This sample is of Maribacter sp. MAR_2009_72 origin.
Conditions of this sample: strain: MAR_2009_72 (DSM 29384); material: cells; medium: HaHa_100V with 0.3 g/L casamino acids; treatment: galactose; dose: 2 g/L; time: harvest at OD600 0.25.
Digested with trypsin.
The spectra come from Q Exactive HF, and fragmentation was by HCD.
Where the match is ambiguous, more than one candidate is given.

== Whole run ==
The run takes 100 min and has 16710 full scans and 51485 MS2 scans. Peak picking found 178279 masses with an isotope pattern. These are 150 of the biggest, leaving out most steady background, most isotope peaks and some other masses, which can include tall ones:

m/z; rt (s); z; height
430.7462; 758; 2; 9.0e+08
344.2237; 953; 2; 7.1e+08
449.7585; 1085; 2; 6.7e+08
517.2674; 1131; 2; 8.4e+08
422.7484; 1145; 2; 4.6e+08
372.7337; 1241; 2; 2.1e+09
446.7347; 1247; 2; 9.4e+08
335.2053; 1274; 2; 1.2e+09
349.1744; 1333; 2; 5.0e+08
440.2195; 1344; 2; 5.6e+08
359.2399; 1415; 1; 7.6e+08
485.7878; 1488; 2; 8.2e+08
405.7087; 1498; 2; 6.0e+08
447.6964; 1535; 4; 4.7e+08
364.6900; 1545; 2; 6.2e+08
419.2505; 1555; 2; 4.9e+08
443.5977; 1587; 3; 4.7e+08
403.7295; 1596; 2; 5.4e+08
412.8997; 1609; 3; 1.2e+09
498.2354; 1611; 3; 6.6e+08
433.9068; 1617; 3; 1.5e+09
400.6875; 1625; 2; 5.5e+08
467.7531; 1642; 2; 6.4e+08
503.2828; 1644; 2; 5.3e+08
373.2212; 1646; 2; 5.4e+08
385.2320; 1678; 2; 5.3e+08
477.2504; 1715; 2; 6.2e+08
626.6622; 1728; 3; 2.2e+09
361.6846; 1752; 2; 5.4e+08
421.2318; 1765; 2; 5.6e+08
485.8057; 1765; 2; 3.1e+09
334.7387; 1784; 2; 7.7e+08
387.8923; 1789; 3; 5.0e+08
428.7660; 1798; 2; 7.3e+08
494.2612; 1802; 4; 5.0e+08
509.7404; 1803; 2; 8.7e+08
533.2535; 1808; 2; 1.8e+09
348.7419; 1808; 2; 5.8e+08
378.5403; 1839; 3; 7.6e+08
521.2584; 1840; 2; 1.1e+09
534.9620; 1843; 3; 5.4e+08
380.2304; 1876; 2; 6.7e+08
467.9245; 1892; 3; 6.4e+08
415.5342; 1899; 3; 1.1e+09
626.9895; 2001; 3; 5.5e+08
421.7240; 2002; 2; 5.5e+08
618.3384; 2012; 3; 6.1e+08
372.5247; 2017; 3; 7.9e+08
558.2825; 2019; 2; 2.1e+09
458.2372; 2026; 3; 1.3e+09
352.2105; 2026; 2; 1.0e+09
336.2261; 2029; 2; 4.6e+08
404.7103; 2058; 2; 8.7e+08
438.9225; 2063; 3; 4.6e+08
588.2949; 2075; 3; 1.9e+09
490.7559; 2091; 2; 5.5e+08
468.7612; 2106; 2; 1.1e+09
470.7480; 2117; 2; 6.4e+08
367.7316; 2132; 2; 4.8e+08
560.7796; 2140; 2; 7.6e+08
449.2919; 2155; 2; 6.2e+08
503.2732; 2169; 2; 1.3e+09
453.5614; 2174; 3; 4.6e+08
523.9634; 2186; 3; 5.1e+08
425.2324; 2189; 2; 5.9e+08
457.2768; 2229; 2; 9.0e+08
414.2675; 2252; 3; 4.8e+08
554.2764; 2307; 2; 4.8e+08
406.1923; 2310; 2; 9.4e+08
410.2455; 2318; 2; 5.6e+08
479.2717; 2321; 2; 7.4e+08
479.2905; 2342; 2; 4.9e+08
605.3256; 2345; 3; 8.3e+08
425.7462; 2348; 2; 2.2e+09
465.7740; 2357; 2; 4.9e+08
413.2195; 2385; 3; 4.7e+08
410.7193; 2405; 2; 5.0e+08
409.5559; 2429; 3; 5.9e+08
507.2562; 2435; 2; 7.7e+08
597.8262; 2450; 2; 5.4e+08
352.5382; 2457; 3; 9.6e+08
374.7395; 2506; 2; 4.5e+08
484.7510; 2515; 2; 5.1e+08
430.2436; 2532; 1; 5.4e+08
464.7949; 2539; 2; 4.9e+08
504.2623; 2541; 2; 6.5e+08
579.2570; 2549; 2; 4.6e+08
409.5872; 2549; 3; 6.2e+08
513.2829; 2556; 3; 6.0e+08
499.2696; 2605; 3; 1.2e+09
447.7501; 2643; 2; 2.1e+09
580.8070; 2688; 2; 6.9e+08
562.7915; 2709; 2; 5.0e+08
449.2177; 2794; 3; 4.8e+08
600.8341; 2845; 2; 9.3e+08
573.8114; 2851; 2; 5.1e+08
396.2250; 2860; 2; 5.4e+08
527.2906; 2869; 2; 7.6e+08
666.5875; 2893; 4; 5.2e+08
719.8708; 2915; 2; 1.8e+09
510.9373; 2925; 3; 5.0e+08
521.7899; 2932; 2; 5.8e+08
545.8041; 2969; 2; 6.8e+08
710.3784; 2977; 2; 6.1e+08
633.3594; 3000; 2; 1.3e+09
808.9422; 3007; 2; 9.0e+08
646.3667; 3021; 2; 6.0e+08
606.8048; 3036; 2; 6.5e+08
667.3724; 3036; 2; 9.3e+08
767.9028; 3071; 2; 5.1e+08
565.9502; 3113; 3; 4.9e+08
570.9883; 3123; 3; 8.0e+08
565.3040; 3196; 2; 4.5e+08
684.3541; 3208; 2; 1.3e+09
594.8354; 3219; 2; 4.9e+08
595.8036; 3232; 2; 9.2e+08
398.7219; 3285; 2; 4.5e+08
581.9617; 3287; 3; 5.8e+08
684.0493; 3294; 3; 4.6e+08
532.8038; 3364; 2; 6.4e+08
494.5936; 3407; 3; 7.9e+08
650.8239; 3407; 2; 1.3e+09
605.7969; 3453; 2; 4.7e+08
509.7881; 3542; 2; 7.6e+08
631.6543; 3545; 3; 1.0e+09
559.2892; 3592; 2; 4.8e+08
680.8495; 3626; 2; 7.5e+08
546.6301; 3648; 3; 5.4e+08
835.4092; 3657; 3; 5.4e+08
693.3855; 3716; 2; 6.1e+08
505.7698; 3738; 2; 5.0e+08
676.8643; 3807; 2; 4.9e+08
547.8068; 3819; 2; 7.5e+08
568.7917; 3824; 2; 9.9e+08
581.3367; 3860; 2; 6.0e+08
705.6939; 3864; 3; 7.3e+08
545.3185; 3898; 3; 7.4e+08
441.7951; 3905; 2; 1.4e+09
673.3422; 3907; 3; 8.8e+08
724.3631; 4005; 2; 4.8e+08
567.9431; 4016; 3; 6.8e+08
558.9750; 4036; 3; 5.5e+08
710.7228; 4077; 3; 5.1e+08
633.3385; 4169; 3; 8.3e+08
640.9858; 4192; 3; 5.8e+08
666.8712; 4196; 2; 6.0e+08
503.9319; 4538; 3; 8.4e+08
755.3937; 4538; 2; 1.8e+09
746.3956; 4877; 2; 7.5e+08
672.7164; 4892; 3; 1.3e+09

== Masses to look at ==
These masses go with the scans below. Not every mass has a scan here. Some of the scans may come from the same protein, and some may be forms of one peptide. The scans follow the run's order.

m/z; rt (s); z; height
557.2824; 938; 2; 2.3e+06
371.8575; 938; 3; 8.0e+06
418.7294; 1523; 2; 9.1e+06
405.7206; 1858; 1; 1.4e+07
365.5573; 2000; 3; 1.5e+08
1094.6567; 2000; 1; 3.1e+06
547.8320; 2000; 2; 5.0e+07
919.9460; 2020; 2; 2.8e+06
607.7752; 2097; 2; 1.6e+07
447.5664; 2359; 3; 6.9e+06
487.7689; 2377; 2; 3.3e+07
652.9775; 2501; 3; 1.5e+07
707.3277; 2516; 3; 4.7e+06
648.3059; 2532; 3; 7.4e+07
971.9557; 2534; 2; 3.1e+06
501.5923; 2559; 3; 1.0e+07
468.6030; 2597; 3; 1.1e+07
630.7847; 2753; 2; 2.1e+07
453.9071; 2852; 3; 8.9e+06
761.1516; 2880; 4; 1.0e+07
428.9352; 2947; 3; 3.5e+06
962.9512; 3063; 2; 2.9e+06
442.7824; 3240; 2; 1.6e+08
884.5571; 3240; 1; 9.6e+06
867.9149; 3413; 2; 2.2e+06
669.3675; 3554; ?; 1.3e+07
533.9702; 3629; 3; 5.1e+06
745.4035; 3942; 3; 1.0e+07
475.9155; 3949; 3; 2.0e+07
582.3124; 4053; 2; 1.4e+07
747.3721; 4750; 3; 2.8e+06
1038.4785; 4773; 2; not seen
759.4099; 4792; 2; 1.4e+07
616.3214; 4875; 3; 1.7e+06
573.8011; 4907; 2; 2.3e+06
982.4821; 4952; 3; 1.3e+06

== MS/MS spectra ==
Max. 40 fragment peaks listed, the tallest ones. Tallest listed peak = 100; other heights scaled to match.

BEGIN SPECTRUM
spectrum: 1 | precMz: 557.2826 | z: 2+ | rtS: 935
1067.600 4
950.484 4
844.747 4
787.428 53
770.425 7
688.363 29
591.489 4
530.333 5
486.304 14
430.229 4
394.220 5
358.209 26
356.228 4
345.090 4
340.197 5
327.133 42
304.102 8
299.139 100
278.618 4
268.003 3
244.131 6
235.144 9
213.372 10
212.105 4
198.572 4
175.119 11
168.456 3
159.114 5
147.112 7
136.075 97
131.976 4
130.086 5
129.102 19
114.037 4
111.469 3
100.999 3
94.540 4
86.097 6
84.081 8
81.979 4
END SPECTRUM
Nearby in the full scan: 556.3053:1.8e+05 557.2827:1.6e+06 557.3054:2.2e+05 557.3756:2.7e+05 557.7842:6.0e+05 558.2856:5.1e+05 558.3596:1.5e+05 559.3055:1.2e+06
Candidates, best first:
1. YYVSDKPNK, probability 99%
Peak labels: Imm-K-NH3 at 84.081 | y1-H2O at 129.102 | y1-NH3 at 130.086 | Imm-Y at 136.075 | y1 at 147.112 | y4-NH3^2 at 235.144 | y2-NH3 at 244.131 | a2 at 299.139 | b2 at 327.133 | y3-H2O at 340.197 | y3 at 358.209 | y7^2 at 394.220 | int. VSDK at 430.229 | y4 at 486.304 | y6 at 688.363 | y7 at 787.428 | y8 at 950.484

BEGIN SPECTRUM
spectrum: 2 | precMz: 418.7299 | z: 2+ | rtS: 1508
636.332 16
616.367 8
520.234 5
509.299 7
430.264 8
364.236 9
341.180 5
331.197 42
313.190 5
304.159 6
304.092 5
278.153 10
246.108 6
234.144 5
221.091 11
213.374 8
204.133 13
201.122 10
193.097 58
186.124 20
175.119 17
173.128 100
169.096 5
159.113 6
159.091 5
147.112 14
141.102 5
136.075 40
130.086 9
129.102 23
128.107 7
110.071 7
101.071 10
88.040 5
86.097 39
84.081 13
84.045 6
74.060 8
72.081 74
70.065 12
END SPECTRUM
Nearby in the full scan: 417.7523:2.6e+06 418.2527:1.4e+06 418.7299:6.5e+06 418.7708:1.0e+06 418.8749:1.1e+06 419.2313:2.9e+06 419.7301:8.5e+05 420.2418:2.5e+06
Candidates, best first:
1. TVSASLMK, probability 40%
Peak labels: Imm-V at 72.081 | a1 at 74.060 | Imm-K-NH3 at 84.081 | Imm-L/I at 86.097 | y1-H2O at 129.102 | y1-NH3 at 130.086 | y1 at 147.112 | a2 at 173.128 | b2 at 201.122 | int. SAS at 246.108 | y2 at 278.153 | b4-H2O at 341.180 | y6 at 636.332

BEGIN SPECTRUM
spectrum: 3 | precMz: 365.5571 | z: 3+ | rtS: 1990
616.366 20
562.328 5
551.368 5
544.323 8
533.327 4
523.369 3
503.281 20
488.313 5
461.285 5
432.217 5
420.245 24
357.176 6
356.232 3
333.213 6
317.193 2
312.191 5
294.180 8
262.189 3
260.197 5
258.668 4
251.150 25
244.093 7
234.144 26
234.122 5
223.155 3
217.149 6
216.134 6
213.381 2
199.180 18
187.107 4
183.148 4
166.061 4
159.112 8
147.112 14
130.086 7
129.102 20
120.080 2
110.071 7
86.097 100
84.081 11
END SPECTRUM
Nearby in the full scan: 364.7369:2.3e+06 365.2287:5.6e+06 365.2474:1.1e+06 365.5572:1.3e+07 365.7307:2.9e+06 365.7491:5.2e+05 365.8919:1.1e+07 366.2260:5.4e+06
Candidates, best first:
1. LHPLTLSVSK, probability 99%
Peak labels: Imm-K-NH3 at 84.081 | Imm-L/I at 86.097 | Imm-H at 110.071 | y1-H2O at 129.102 | y1-NH3 at 130.086 | y1 at 147.112 | int. SV-CO at 159.112 | int. SV at 187.107 | y2-H2O at 216.134 | a2 at 223.155 | y2 at 234.144 | b2 at 251.150 | int. PLT-H2O at 294.180 | int. PLT at 312.191 | y3 at 333.213 | y4 at 420.245 | b4 at 461.285 | y5 at 533.327 | b5-H2O at 544.323 | b5 at 562.328 | y6-H2O at 616.366

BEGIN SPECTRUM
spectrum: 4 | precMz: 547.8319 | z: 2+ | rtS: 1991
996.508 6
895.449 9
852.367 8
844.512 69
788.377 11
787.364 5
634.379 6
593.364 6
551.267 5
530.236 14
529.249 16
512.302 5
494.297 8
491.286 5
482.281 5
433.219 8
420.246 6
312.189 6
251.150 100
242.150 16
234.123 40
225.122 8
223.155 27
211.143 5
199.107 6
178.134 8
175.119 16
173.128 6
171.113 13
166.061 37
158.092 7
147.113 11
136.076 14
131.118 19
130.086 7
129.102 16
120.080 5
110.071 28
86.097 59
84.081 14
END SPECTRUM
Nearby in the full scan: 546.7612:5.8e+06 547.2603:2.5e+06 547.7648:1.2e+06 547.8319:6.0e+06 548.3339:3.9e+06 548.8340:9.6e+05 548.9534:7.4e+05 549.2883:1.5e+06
The same neutral mass as scan 3, at another charge and at about the same time. Shared peaks include scan 3's b2, y1 and y4.
Candidates, best first:
1. LHPLTLSVSK, probability 99%
Peak labels: Imm-K-NH3 at 84.081 | Imm-L/I at 86.097 | Imm-H at 110.071 | y1-H2O at 129.102 | y1-NH3 at 130.086 | y1 at 147.113 | int. PL at 211.143 | a2 at 223.155 | b2 at 251.150 | int. PLT at 312.189 | y4 at 420.246 | y9-H2O^2 at 482.281 | y9^2 at 491.286 | y6 at 634.379 | y8 at 844.512

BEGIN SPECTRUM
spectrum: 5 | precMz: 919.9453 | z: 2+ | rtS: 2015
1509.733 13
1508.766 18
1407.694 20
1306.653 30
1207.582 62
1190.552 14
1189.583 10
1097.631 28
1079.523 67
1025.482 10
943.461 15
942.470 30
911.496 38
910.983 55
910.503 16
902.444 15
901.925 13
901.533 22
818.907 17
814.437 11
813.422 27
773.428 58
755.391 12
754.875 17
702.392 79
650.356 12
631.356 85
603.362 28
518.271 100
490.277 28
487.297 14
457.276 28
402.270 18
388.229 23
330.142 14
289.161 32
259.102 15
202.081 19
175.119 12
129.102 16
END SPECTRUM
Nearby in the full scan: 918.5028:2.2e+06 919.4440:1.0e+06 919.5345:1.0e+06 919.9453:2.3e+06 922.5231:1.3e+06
Candidates, best first:
1. NSGATTVQHEYYVVGGR with an M+1 precursor, probability 99%
Peak labels: y1 at 175.119 | b2 at 202.081 | b3 at 259.102 | y3 at 289.161 | b4 at 330.142 | y4 at 388.229 | y5 at 487.297 | y6 at 650.356 | y13^2 at 754.875 | y7 at 813.422 | y15^2 at 818.907 | y8 at 942.470 | y9 at 1079.523 | y10-H2O at 1189.583 | y10-NH3 at 1190.552 | y10 at 1207.582 | y11 at 1306.653 | y12 at 1407.694 | y13 at 1508.766

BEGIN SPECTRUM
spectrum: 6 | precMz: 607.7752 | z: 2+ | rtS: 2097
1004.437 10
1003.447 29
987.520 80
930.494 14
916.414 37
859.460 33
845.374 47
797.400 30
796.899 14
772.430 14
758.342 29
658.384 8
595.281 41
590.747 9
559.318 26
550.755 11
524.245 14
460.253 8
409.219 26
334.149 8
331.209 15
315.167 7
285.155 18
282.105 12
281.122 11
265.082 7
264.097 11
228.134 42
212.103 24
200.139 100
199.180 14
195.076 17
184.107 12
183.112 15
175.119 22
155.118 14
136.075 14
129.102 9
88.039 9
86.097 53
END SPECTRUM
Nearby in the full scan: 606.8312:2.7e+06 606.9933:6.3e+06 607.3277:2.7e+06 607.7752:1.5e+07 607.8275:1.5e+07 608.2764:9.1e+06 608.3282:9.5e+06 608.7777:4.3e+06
Candidates, best first:
1. NPSASYADFSR, probability 99%
Peak labels: Imm-D at 88.039 | Imm-Y at 136.075 | y1 at 175.119 | a2 at 184.107 | b2-NH3 at 195.076 | b2 at 212.103 | b3-H2O at 281.122 | b3-NH3 at 282.105 | y3 at 409.219 | y4 at 524.245 | y10^2 at 550.755 | y5 at 595.281 | y6 at 758.342 | y7 at 845.374 | y8 at 916.414 | y9 at 1003.447
Probably co-isolated: NLGASNVVEGVR (2+, m/z 607.83): b2 at 228.134 | b3 at 285.155 | y3 at 331.209 | y4 at 460.253 | y5 at 559.318 | y6 at 658.384 | y7 at 772.430 | y8 at 859.460 | y9 at 930.494 | y10 at 987.520

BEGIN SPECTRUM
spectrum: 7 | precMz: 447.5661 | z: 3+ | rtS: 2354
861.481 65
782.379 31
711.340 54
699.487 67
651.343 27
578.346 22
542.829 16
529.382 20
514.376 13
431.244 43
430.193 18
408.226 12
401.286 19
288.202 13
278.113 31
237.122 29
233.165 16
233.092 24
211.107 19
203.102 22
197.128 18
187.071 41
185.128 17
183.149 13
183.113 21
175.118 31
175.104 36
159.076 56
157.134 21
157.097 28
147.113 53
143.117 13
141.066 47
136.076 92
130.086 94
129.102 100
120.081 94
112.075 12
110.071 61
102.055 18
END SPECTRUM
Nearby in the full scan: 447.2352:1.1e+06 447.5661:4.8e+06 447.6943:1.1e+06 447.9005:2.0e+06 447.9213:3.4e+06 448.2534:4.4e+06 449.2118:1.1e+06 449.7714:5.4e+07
Candidates, best first:
1. TTYNPLDKFNK, probability 99%
Peak labels: Imm-F at 120.081 | y1-H2O at 129.102 | y1-NH3 at 130.086 | Imm-Y at 136.076 | y1 at 147.113 | b2 at 203.102 | y3 at 408.226 | y7^2 at 431.244 | y5 at 651.343 | y7 at 861.481

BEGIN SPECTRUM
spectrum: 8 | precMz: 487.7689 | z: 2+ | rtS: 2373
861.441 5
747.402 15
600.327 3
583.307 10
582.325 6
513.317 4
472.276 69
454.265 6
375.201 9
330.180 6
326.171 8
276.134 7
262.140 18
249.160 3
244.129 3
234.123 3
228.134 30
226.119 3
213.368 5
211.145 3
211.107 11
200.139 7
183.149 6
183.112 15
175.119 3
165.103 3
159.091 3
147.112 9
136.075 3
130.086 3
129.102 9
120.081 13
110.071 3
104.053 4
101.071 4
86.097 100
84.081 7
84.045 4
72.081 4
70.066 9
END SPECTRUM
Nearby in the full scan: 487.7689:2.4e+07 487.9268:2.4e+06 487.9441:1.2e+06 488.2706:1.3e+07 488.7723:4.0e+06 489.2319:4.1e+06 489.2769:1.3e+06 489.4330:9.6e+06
Candidates, best first:
1. LNFQPIDK, probability 99%
Peak labels: Imm-P at 70.066 | Imm-Q-NH3 at 84.045 | Imm-K-NH3 at 84.081 | Imm-L/I at 86.097 | Imm-Q at 101.071 | Imm-F at 120.081 | y1-H2O at 129.102 | y1-NH3 at 130.086 | y1 at 147.112 | int. PI-CO at 183.149 | a2 at 200.139 | b2-NH3 at 211.107 | int. PI at 211.145 | int. QP at 226.119 | b2 at 228.134 | y2-H2O at 244.129 | y2 at 262.140 | int. FQ at 276.134 | int. PID at 326.171 | b3 at 375.201 | y4-H2O at 454.265 | y4 at 472.276 | y5-H2O at 582.325 | y5-NH3 at 583.307 | y6 at 747.402 | y7 at 861.441

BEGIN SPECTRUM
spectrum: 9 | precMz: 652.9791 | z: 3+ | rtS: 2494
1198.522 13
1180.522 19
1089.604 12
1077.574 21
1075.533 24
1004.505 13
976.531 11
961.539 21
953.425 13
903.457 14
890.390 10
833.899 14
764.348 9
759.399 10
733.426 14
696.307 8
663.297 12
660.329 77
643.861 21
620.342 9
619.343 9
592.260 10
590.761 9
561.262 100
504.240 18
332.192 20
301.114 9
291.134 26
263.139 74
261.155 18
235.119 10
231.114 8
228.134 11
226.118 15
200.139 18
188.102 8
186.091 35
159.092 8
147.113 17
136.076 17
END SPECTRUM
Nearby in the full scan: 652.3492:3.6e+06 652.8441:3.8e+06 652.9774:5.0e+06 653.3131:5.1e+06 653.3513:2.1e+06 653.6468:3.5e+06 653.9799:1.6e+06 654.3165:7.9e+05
Candidates, best first:
1. FE[Methyl]GPNHWATGSVVGGDANK, probability 90%
Peak labels: y1 at 147.113 | Imm-W at 159.092 | y2 at 261.155 | a2 at 263.139 | b2 at 291.134 | int. DAN at 301.114 | y3 at 332.192 | y5 at 504.240 | y6 at 561.262 | b11-H2O^2 at 590.761 | y7 at 660.329 | b6 at 696.307 | y8 at 759.399 | y17^2 at 833.899 | y10 at 903.457 | b8 at 953.425 | y11 at 1004.505 | y12 at 1075.533 | b11-H2O at 1180.522 | b11 at 1198.522

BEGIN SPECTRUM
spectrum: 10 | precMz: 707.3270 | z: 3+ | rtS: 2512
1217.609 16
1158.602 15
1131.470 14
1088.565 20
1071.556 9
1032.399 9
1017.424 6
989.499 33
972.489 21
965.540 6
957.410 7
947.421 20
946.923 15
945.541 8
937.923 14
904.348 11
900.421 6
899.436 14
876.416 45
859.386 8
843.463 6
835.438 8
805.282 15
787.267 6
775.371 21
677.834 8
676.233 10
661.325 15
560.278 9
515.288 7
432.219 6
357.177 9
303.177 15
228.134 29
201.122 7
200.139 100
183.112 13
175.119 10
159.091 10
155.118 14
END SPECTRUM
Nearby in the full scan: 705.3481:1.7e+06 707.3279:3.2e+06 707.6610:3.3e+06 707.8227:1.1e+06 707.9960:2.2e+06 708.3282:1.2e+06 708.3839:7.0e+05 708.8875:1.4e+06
Candidates, best first:
1. NIEMYDHEVITNTQEQR, probability 99%
Peak labels: y1 at 175.119 | a2 at 200.139 | b2 at 228.134 | y2 at 303.177 | b3 at 357.177 | y3 at 432.219 | y4 at 560.278 | y5 at 661.325 | y11^2 at 677.834 | y6 at 775.371 | y7-NH3 at 859.386 | y7 at 876.416 | y15-H2O^2 at 937.923 | y15^2 at 946.923 | y15^2 isotope at 947.421 | y8 at 989.499 | b8 at 1032.399 | y9 at 1088.565 | b9 at 1131.470 | y10 at 1217.609

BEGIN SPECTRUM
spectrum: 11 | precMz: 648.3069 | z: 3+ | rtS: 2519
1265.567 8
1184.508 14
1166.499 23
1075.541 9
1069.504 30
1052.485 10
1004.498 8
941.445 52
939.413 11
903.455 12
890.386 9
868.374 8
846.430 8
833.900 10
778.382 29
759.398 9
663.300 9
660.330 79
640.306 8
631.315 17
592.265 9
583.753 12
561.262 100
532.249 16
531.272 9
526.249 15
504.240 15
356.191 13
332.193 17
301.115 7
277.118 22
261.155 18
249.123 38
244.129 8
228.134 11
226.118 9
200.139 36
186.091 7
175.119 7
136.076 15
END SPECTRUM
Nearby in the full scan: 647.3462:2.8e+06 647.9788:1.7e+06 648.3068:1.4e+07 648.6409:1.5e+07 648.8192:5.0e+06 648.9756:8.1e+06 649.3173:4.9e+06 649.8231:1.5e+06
Against scan 9, this peptide measures about 14.02 Da lighter. Shared peaks include that scan's y5, y6, y7, y8, y10, y11, y12 and y17^2. Shifted by that mass: that scan's b2 to 277.118, b8 to 939.413, b11 to 1184.508.
Candidates, best first:
1. FEGPNHWATGSVVGGDANK, probability 99%
Peak labels: y2-NH3 at 244.129 | a2 at 249.123 | y2 at 261.155 | b2 at 277.118 | int. DAN at 301.115 | y3 at 332.193 | y5 at 504.240 | y6 at 561.262 | b11-H2O^2 at 583.753 | y13^2 at 631.315 | y7 at 660.330 | y8 at 759.398 | y17^2 at 833.900 | y9 at 846.430 | b7 at 868.374 | b18-NH3^2 at 890.386 | y10 at 903.455 | b8 at 939.413 | y11 at 1004.498 | y12 at 1075.541 | b11-H2O at 1166.499 | b11 at 1184.508 | b12-H2O at 1265.567
Probably co-isolated: NLQYFVNNER (2+, m/z 648.82): y1 at 175.119 | b2 at 228.134 | b3 at 356.191 | y4 at 532.249 | y6 at 778.382 | y7 at 941.445 | y8 at 1069.504

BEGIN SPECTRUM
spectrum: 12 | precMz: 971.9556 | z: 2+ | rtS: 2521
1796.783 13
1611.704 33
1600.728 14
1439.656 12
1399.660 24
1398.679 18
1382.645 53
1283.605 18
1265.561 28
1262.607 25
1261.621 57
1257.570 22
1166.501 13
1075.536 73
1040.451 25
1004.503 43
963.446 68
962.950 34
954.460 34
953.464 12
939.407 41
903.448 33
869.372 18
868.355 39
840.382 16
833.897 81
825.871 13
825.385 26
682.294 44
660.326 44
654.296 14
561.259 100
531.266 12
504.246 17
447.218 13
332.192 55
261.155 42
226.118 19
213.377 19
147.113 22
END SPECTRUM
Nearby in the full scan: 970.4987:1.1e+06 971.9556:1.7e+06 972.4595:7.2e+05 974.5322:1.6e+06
Same neutral mass as scan 11, at another charge and at about the same time. Shared peaks include that scan's y3, y5, y6, y7, y10, y11, y12 and y17^2.
Candidates, best first:
1. FEGPNHWATGSVVGGDANK, probability 99%
Peak labels: y1 at 147.113 | y2 at 261.155 | y3 at 332.192 | y4 at 447.218 | y5 at 504.246 | y6 at 561.259 | a6 at 654.296 | y7 at 660.326 | b6 at 682.294 | y17-NH3^2 at 825.385 | y17^2 at 833.897 | y10 at 903.448 | b8 at 939.407 | prec-H2O^2 at 962.950 | prec-NH3^2 at 963.446 | y11 at 1004.503 | b9 at 1040.451 | y12 at 1075.536 | b11-H2O at 1166.501 | y13 at 1261.621 | b12-H2O at 1265.561 | b13 at 1382.645 | y14 at 1398.679 | b14 at 1439.656 | b16 at 1611.704 | b18 at 1796.783

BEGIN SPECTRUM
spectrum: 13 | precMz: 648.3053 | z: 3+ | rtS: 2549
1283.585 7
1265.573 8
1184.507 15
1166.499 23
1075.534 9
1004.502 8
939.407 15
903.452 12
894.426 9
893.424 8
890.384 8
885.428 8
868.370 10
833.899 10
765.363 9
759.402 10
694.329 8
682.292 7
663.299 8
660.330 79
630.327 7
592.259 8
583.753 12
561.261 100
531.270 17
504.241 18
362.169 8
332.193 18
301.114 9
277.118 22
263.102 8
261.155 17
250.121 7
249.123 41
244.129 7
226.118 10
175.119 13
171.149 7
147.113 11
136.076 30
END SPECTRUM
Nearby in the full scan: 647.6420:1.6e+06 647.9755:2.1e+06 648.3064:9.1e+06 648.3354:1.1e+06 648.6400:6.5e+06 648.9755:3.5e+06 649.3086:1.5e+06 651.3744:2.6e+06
The same neutral mass as scan 12, at another charge and at about the same time. Recurring here: that scan's y3, y5, y6, y7, y10, y11, y12 and y17^2.
Candidates, best first:
1. FEGPNHWATGSVVGGDANK, probability 99%
Peak labels: y1 at 147.113 | y2-NH3 at 244.129 | a2 at 249.123 | y2 at 261.155 | b2 at 277.118 | int. DAN at 301.114 | y3 at 332.193 | y5 at 504.241 | y6 at 561.261 | b11-H2O^2 at 583.753 | y7 at 660.330 | b6 at 682.292 | y8 at 759.402 | y17^2 at 833.899 | b7 at 868.370 | b18-NH3^2 at 890.384 | y10 at 903.452 | b8 at 939.407 | y11 at 1004.502 | y12 at 1075.534 | b11-H2O at 1166.499 | b11 at 1184.507 | b12-H2O at 1265.573 | b12 at 1283.585

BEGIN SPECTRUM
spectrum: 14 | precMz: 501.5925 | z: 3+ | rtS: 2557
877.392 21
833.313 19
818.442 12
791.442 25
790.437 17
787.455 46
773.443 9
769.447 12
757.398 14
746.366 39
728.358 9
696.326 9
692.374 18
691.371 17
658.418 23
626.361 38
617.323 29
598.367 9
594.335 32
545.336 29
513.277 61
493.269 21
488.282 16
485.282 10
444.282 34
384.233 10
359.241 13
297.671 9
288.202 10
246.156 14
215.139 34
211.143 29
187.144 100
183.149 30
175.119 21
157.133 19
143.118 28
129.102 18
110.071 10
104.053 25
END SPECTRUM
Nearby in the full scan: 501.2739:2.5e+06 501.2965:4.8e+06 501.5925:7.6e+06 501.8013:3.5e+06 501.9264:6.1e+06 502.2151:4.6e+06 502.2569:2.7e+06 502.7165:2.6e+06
Candidates, best first:
1. RVQEIMEEELAR, probability 99%
Peak labels: Imm-M at 104.053 | y1 at 175.119 | y2 at 246.156 | y3 at 359.241 | b3 at 384.233 | a4 at 485.282 | y4 at 488.282 | b4 at 513.277 | a5 at 598.367 | y5 at 617.323 | b5 at 626.361 | y6-H2O at 728.358 | y6 at 746.366 | b6 at 757.398

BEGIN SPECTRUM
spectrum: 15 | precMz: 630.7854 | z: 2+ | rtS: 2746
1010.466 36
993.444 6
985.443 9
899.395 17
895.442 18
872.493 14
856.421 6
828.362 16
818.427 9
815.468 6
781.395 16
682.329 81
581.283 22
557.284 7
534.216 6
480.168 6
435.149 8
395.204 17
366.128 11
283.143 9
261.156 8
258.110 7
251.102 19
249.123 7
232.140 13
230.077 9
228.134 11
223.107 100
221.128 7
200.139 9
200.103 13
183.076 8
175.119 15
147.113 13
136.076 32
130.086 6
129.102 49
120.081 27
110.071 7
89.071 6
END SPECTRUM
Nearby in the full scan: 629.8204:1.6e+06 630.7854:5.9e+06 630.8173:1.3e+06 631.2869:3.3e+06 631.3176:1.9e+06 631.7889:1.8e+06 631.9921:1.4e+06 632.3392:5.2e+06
Candidates, best first:
1. SYDNVTWYGR, probability 99%
Peak labels: Imm-Y at 136.076 | y1 at 175.119 | a2 at 223.107 | int. DN at 230.077 | y2 at 232.140 | b2 at 251.102 | b3 at 366.128 | y3 at 395.204 | b4 at 480.168 | y4 at 581.283 | y5 at 682.329 | y6 at 781.395 | y7 at 895.442 | y8-NH3 at 993.444 | y8 at 1010.466

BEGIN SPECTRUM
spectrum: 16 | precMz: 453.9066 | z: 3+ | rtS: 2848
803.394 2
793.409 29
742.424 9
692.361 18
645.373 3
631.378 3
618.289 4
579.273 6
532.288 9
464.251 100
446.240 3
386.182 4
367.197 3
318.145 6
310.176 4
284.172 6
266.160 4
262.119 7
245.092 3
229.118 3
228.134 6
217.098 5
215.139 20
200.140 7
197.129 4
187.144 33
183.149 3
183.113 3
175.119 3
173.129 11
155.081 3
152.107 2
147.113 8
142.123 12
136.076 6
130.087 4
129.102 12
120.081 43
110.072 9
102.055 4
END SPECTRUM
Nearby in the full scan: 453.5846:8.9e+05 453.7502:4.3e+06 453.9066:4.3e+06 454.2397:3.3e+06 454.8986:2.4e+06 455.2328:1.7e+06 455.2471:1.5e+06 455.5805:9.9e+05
Candidates, best first:
1. FNLNEPITFHK, probability 99%
Peak labels: Imm-E at 102.055 | Imm-H at 110.072 | Imm-F at 120.081 | y1-H2O at 129.102 | y1-NH3 at 130.087 | y1 at 147.113 | b2-NH3 at 245.092 | b2 at 262.119 | y2-H2O at 266.160 | y2 at 284.172 | int. TFH at 386.182 | y4 at 532.288 | b5 at 618.289 | y5 at 645.373 | y6 at 742.424

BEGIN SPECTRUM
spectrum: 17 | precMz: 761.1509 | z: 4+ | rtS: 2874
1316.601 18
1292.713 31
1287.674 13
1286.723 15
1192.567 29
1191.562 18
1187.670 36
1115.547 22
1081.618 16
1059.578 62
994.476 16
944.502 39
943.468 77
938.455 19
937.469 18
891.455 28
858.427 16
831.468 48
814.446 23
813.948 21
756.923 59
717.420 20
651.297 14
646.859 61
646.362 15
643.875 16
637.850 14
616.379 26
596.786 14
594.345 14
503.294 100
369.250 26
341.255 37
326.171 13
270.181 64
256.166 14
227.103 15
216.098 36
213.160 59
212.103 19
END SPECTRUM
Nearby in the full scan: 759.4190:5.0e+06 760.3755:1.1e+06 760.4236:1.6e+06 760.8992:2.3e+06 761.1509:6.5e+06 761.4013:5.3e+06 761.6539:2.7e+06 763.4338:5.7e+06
Candidates, best first:
1. VIGVVSQKDEETENPEVKDINTLGTVAR with an M+1 precursor, probability 95%
Peak labels: int. NP at 212.103 | b2 at 213.160 | int. SQ at 216.098 | int. PE at 227.103 | int. GVV at 256.166 | b3 at 270.181 | int. PEV at 326.171 | a4 at 341.255 | b4 at 369.250 | y5 at 503.294 | y11^2 at 594.345 | y6 at 616.379 | y12^2 at 643.875 | y7 at 717.420 | y14^2 at 756.923 | y15^2 at 813.948 | y8-NH3 at 814.446 | y8 at 831.468 | y23^3 at 858.427 | y24^3 at 891.455 | y10 at 1059.578 | y20^2 at 1115.547 | y11 at 1187.670

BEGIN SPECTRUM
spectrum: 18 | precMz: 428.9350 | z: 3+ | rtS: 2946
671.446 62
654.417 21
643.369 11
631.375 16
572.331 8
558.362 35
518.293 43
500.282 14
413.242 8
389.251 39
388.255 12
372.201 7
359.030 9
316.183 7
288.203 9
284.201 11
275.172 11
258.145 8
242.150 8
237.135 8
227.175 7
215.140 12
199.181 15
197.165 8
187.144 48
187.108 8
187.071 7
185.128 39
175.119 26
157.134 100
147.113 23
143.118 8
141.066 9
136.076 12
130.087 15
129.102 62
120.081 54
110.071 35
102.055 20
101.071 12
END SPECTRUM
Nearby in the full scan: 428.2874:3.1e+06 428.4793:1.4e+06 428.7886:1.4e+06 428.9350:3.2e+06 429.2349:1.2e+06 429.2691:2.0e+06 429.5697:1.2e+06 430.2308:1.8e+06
Candidates, best first:
1. KILLGELETIR, probability 99%
Peak labels: Imm-E at 102.055 | y1 at 175.119 | y2 at 288.203 | y6-NH3^2 at 372.201 | y3 at 389.251 | int. LLGE at 413.242 | y4-H2O at 500.282 | y4 at 518.293 | y5 at 631.375 | b6 at 654.417

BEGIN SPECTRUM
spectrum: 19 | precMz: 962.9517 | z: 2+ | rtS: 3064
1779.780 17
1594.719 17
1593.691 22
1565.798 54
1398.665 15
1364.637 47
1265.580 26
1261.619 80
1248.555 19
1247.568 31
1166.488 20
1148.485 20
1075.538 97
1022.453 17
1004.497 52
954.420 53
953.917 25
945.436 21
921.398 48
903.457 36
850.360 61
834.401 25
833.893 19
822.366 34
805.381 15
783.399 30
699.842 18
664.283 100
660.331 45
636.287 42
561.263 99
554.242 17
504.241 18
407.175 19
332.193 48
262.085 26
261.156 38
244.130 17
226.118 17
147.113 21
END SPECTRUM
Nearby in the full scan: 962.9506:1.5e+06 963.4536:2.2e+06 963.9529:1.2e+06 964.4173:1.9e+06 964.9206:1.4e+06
Against scan 13, this peptide measures about 18.01 Da lighter. Shared peaks include that scan's y3, y5, y6, y7, y10, y11, y12 and y17^2. Shifted by that mass: that scan's b6 to 664.283, b7 to 850.360, b8 to 921.398, b11 to 1166.488, b12 to 1265.580.
Candidates, best first:
1. FE[Dehydrated]GPNHWATGSVVGGDANK, probability 90%
Peak labels: y1 at 147.113 | y2-NH3 at 244.130 | y2 at 261.156 | y3 at 332.193 | y5 at 504.241 | y6 at 561.263 | a6 at 636.287 | y7 at 660.331 | b6 at 664.283 | y14^2 at 699.842 | y16^2 at 805.381 | a7 at 822.366 | y17^2 at 833.893 | y17^2 isotope at 834.401 | b7 at 850.360 | y10 at 903.457 | b8 at 921.398 | y11 at 1004.497 | b9 at 1022.453 | y12 at 1075.538 | b11-H2O at 1148.485 | b11 at 1166.488 | b12-H2O at 1247.568 | b12-NH3 at 1248.555 | y13 at 1261.619 | b12 at 1265.580 | b13 at 1364.637 | y14 at 1398.665 | b16 at 1593.691

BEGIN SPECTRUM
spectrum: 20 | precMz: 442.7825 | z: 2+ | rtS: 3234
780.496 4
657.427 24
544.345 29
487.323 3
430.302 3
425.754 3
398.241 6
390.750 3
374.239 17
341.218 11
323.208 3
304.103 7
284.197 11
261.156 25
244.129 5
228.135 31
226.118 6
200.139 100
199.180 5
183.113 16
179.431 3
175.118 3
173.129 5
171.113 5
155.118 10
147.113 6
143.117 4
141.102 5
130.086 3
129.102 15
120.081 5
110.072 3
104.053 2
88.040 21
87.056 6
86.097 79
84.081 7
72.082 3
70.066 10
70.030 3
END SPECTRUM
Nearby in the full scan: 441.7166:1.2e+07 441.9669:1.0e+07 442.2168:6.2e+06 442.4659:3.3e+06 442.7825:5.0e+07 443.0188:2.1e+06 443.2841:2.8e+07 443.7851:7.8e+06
Candidates, best first:
1. NLLGILNK, probability 99%
Peak labels: Imm-K-NH3 at 84.081 | Imm-L/I at 86.097 | a1 at 87.056 | y1-H2O at 129.102 | y1-NH3 at 130.086 | int. LG-CO at 143.117 | y1 at 147.113 | int. LG at 171.113 | a2 at 200.139 | b2 at 228.135 | y2-NH3 at 244.129 | y2 at 261.156 | int. LLG at 284.197 | b3-H2O at 323.208 | b3 at 341.218 | y3 at 374.239 | b4 at 398.241 | y4 at 487.323 | y5 at 544.345 | y6 at 657.427

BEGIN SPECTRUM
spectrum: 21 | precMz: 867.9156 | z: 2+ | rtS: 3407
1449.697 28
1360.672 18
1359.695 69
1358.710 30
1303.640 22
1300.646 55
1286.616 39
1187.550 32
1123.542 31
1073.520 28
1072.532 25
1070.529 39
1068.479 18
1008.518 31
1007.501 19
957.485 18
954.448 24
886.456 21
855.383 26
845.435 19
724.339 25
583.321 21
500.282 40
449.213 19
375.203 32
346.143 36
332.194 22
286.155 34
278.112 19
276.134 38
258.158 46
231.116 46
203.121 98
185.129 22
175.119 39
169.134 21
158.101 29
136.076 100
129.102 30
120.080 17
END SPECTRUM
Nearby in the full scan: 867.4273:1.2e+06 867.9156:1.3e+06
Candidates, best first:
1. WVYVDDAGTEVPIDR, probability 90%
Peak labels: Imm-Y at 136.076 | y1 at 175.119 | a2 at 258.158 | b2 at 286.155 | b3 at 449.213 | y4 at 500.282 | y8 at 886.456 | y9 at 957.485 | y10 at 1072.532 | y11 at 1187.550 | y12 at 1286.616 | y13 at 1449.697

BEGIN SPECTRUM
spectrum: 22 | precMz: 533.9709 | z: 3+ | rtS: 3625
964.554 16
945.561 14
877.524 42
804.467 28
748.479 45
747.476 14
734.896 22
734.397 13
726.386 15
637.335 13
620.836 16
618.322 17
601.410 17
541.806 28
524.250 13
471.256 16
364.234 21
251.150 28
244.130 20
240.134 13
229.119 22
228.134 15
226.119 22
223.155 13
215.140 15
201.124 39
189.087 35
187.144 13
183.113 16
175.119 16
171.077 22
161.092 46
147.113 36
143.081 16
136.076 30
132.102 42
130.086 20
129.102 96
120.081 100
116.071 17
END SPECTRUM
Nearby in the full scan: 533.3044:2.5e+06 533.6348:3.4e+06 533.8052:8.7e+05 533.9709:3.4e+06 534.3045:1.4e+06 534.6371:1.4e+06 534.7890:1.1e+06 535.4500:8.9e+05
Candidates, best first:
1. IDKNFTLLHITGNI with an M+1 precursor, probability 65%
Peak labels: Imm-F at 120.081 | y1 at 132.102 | a2 at 201.124 | y2-H2O at 228.134 | b2 at 229.119 | int. LLH at 364.234 | b4 at 471.256 | b9^2 at 541.806 | b5 at 618.322 | y6-NH3 at 637.335 | b13^2 at 734.397 | y13-NH3^2 at 734.896 | y9-NH3 at 964.554

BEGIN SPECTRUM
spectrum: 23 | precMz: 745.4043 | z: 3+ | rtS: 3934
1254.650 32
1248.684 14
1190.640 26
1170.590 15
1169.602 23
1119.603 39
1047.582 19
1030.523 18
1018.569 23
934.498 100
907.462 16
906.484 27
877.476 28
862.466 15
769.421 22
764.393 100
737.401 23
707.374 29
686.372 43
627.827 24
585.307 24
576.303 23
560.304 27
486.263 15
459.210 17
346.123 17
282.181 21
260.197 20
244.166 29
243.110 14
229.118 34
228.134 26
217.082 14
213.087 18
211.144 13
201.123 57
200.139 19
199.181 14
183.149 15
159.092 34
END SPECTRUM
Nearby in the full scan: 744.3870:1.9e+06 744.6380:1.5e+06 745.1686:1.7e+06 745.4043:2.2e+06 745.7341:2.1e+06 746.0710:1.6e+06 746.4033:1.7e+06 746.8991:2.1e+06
Candidates, best first:
1. N[Deamidated]TELKVPTTTTIGLGFGQDLK, probability 95%
Peak labels: int. DL-CO at 201.123 | b2 at 217.082 | int. GLG at 228.134 | int. DL at 229.118 | y2 at 260.197 | b3 at 346.123 | b4 at 459.210 | y5 at 560.304 | b11-H2O^2 at 585.307 | b6 at 686.372 | y6 at 707.374 | y7 at 764.393 | y8 at 877.476 | y9 at 934.498 | y10 at 1047.582 | b11-H2O at 1169.602 | b11-NH3 at 1170.590

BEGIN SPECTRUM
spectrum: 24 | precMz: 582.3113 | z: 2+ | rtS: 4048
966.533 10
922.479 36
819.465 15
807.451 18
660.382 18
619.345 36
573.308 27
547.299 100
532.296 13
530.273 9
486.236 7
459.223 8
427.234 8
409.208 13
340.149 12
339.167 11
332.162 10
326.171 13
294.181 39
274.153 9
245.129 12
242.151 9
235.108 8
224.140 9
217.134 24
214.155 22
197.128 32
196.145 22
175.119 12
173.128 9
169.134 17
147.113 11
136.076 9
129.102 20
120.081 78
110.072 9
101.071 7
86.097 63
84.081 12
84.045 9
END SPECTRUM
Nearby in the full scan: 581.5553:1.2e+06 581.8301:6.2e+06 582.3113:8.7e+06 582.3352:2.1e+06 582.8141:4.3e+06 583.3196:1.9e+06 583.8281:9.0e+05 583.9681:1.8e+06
Candidates, best first:
1. QLDFLPGFAR, probability 90%
Peak labels: Imm-Q-NH3 at 84.045 | Imm-L/I at 86.097 | a1 at 101.071 | Imm-F at 120.081 | y1 at 175.119 | a2 at 214.155 | b2-H2O at 224.140 | b2 at 242.151 | y5^2 at 274.153 | b3-H2O at 339.167 | b3-NH3 at 340.149 | b4-H2O at 486.236 | y5-NH3 at 530.273 | y5 at 547.299 | prec-H2O^2 at 573.308 | y6 at 660.382 | y7 at 807.451 | y8 at 922.479

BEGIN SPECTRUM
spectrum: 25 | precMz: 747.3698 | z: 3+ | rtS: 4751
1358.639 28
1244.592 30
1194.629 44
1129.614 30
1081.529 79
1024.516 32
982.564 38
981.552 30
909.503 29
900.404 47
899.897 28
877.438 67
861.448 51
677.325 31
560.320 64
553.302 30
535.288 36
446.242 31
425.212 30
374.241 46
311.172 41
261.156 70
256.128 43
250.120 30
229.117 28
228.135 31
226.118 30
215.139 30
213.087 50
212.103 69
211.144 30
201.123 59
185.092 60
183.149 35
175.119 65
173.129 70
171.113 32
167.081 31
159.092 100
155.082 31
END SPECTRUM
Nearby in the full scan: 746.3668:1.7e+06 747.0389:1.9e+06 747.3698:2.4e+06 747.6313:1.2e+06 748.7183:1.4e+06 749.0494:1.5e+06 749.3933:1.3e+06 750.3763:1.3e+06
Candidates, best first:
1. ATTPSIPNVNYGFMWWLNK with an M+1 precursor, probability 70%
2. ATTPSIPN[Deamidated]VNYGFMWWLNK, probability 20%
Peak labels under the best match: b2-H2O at 155.082 | Imm-W at 159.092 | b3-H2O at 256.128 | y2 at 261.156 | int. PNV at 311.172 | y3 at 374.241 | int. PNVN at 425.212 | b6-H2O at 553.302 | y4 at 560.320 | y6 at 877.438 | y7 at 1024.516 | y8 at 1081.529 | y9 at 1244.592 | y10 at 1358.639

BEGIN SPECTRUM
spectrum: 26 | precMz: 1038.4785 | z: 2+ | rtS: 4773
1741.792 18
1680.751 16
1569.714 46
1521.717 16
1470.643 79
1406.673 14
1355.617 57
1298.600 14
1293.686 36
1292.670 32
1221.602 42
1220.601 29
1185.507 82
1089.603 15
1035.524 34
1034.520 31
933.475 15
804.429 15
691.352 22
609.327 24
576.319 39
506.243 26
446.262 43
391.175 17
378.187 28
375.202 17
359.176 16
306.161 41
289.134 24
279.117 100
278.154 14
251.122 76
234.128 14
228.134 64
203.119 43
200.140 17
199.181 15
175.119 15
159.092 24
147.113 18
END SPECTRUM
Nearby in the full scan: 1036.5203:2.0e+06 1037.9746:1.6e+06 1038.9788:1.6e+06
Candidates, best first:
1. WFGYDN[Deamidated]AWTEIDGLQMK with an M+1 precursor, probability 55%
2. WFGYDNAWTEIDGLQMK with an M+2 precursor, probability 35%
Peak labels under the best match: y1 at 147.113 | Imm-W at 159.092 | y2 at 278.154 | a2 at 306.161 | b3 at 391.175 | y5 at 576.319 | y6 at 691.352 | y7 at 804.429 | y8 at 933.475 | y9 at 1034.520 | y9 isotope at 1035.524 | y10 at 1220.601 | y10 isotope at 1221.602 | y12 at 1406.673 | y15 at 1741.792

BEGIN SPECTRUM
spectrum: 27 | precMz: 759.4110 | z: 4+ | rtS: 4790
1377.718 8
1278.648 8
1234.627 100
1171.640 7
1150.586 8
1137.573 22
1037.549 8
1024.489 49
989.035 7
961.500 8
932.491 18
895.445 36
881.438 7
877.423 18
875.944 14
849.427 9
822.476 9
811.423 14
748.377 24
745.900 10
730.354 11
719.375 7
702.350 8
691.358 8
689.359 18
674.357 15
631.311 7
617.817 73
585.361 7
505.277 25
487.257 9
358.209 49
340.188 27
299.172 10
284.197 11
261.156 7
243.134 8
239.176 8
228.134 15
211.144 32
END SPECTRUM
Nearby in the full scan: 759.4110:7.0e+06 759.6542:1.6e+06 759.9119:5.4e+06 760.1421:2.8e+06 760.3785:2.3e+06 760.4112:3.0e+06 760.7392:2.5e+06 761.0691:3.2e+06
Candidates, best first:
1. LKYENAVE[Methyl]PLLEMIVQNNDKDIYLR, probability 40%
Peak labels: y5^2 at 340.188 | int. LLEM at 487.257 | b5-NH3 at 631.311 | y11^2 at 689.359 | b6-NH3 at 702.350 | b6 at 719.375 | y12^2 at 745.900 | y13^2 at 811.423 | y14^2 at 875.944 | y15^2 at 932.491 | b8 at 961.500 | y16^2 at 989.035 | y17^2 at 1037.549 | y9 at 1150.586 | b10 at 1171.640 | y10 at 1278.648 | y11 at 1377.718

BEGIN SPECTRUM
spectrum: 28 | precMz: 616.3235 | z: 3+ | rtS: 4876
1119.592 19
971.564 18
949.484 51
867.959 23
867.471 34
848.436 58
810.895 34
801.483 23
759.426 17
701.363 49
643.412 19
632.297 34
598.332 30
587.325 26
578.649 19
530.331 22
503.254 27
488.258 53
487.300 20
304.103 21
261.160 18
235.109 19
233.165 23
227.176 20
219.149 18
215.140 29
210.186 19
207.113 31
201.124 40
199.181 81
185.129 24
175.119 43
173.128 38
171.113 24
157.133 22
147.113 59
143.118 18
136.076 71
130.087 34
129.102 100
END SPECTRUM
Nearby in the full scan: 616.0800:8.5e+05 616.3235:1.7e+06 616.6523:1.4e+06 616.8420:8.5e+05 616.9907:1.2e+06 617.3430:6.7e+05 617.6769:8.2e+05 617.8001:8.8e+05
Candidates, best first: unknown

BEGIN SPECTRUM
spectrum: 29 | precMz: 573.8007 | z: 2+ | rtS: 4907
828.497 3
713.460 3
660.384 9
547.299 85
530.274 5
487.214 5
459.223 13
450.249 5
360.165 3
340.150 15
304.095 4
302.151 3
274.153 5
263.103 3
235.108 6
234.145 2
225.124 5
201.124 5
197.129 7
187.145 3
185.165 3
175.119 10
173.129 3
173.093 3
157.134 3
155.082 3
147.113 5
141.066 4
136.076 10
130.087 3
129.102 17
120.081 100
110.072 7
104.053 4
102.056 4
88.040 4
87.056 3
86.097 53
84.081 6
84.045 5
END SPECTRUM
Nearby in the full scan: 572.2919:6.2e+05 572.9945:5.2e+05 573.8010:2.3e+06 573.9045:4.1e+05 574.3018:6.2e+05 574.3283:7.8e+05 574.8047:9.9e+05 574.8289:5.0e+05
Compared with scan 24, the neutral mass is about 17.02 Da lighter. Recurring here: that scan's y1, y5, y5^2 and y6. Shifted by that mass: scan 24's b2 to 225.124.
Candidates, best first:
1. [Gln->pyro-Glu]-QLDFLPGFAR, probability 99%
Peak labels: a1 at 84.045 | Imm-L/I at 86.097 | Imm-D at 88.040 | Imm-F at 120.081 | int. PG at 155.082 | y1 at 175.119 | a2 at 197.129 | b2 at 225.124 | int. DF-CO at 235.108 | int. DF at 263.103 | y5^2 at 274.153 | int. PGF at 302.151 | b3 at 340.150 | y4 at 450.249 | a4 at 459.223 | b4 at 487.214 | y5-NH3 at 530.274 | y5 at 547.299 | y6 at 660.384

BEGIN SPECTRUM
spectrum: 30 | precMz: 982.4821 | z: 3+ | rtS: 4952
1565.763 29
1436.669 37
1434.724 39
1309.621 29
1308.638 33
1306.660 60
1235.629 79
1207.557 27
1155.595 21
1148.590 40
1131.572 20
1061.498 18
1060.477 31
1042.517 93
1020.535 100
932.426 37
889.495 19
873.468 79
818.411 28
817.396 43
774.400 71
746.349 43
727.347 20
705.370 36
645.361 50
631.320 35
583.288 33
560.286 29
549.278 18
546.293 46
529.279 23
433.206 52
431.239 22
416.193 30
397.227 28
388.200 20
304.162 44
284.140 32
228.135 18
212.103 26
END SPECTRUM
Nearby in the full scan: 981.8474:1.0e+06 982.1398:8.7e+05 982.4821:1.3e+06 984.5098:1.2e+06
Candidates, best first:
1. GTAWLDTGTFQSLMQASQFVEVIEER with an M+2 precursor, probability 98%
Peak labels: b3-H2O at 212.103 | y2 at 304.162 | a4 at 388.200 | b4 at 416.193 | y3 at 433.206 | b5 at 529.279 | y4 at 546.293 | y5 at 645.361 | b7-H2O at 727.347 | y6 at 774.400 | y7 at 873.468 | y8 at 1020.535 | y9-NH3 at 1131.572 | y9 at 1148.590 | y10 at 1235.629 | y11 at 1306.660 | y12 at 1434.724 | y13 at 1565.763

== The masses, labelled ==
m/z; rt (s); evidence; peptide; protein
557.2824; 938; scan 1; YYVSDKPNK; -
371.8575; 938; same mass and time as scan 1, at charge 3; YYVSDKPNK; -
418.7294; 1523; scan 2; TVSASLMK (only a guess); -
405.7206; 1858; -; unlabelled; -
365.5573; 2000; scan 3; LHPLTLSVSK; Glucose-1-phosphate thymidylyltransferase (A0ABY0UX47)
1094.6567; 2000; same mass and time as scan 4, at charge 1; LHPLTLSVSK; Glucose-1-phosphate thymidylyltransferase (A0ABY0UX47)
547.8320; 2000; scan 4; LHPLTLSVSK; Glucose-1-phosphate thymidylyltransferase (A0ABY0UX47)
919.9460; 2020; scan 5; NSGATTVQHEYYVVGGR with an M+1 precursor; -
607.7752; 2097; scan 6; NPSASYADFSR; -
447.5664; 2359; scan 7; TTYNPLDKFNK; -
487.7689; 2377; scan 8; LNFQPIDK; -
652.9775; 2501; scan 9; FE[Methyl]GPNHWATGSVVGGDANK; -
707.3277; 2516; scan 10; NIEMYDHEVITNTQEQR; -
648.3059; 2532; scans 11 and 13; FEGPNHWATGSVVGGDANK; -
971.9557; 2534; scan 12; FEGPNHWATGSVVGGDANK; -
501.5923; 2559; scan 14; RVQEIMEEELAR; -
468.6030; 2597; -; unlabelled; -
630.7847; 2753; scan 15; SYDNVTWYGR; -
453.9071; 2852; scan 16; FNLNEPITFHK; -
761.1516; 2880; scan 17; VIGVVSQKDEETENPEVKDINTLGTVAR with an M+1 precursor; -
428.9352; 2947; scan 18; KILLGELETIR; -
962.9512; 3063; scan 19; FE[Dehydrated]GPNHWATGSVVGGDANK; -
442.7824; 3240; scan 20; NLLGILNK; Glucose-1-phosphate thymidylyltransferase (A0ABY0UX47)
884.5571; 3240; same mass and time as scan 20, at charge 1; NLLGILNK; Glucose-1-phosphate thymidylyltransferase (A0ABY0UX47)
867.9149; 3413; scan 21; WVYVDDAGTEVPIDR; -
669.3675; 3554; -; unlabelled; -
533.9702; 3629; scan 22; IDKNFTLLHITGNI with an M+1 precursor (uncertain); -
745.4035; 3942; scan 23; N[Deamidated]TELKVPTTTTIGLGFGQDLK; -
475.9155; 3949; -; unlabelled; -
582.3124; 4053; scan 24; QLDFLPGFAR; -
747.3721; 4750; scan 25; ATTPSIPNVNYGFMWWLNK with an M+1 precursor (uncertain); -
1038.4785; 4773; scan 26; WFGYDN[Deamidated]AWTEIDGLQMK with an M+1 precursor (uncertain); -
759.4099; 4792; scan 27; LKYENAVE[Methyl]PLLEMIVQNNDKDIYLR (only a guess); -
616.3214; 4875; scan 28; unlabelled; -
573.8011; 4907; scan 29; [Gln->pyro-Glu]-QLDFLPGFAR; -
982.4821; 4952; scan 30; GTAWLDTGTFQSLMQASQFVEVIEER with an M+2 precursor; Glucose-1-phosphate thymidylyltransferase (A0ABY0UX47)

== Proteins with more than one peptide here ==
- Scans 3, 4, 20 and 30: 3 peptides of Glucose-1-phosphate thymidylyltransferase (SAMN05192545_3385, A0ABY0UX47, Maribacter dokdonensis). These scans cover residues 14-23, 217-242 and 280-287 of its 289 residues.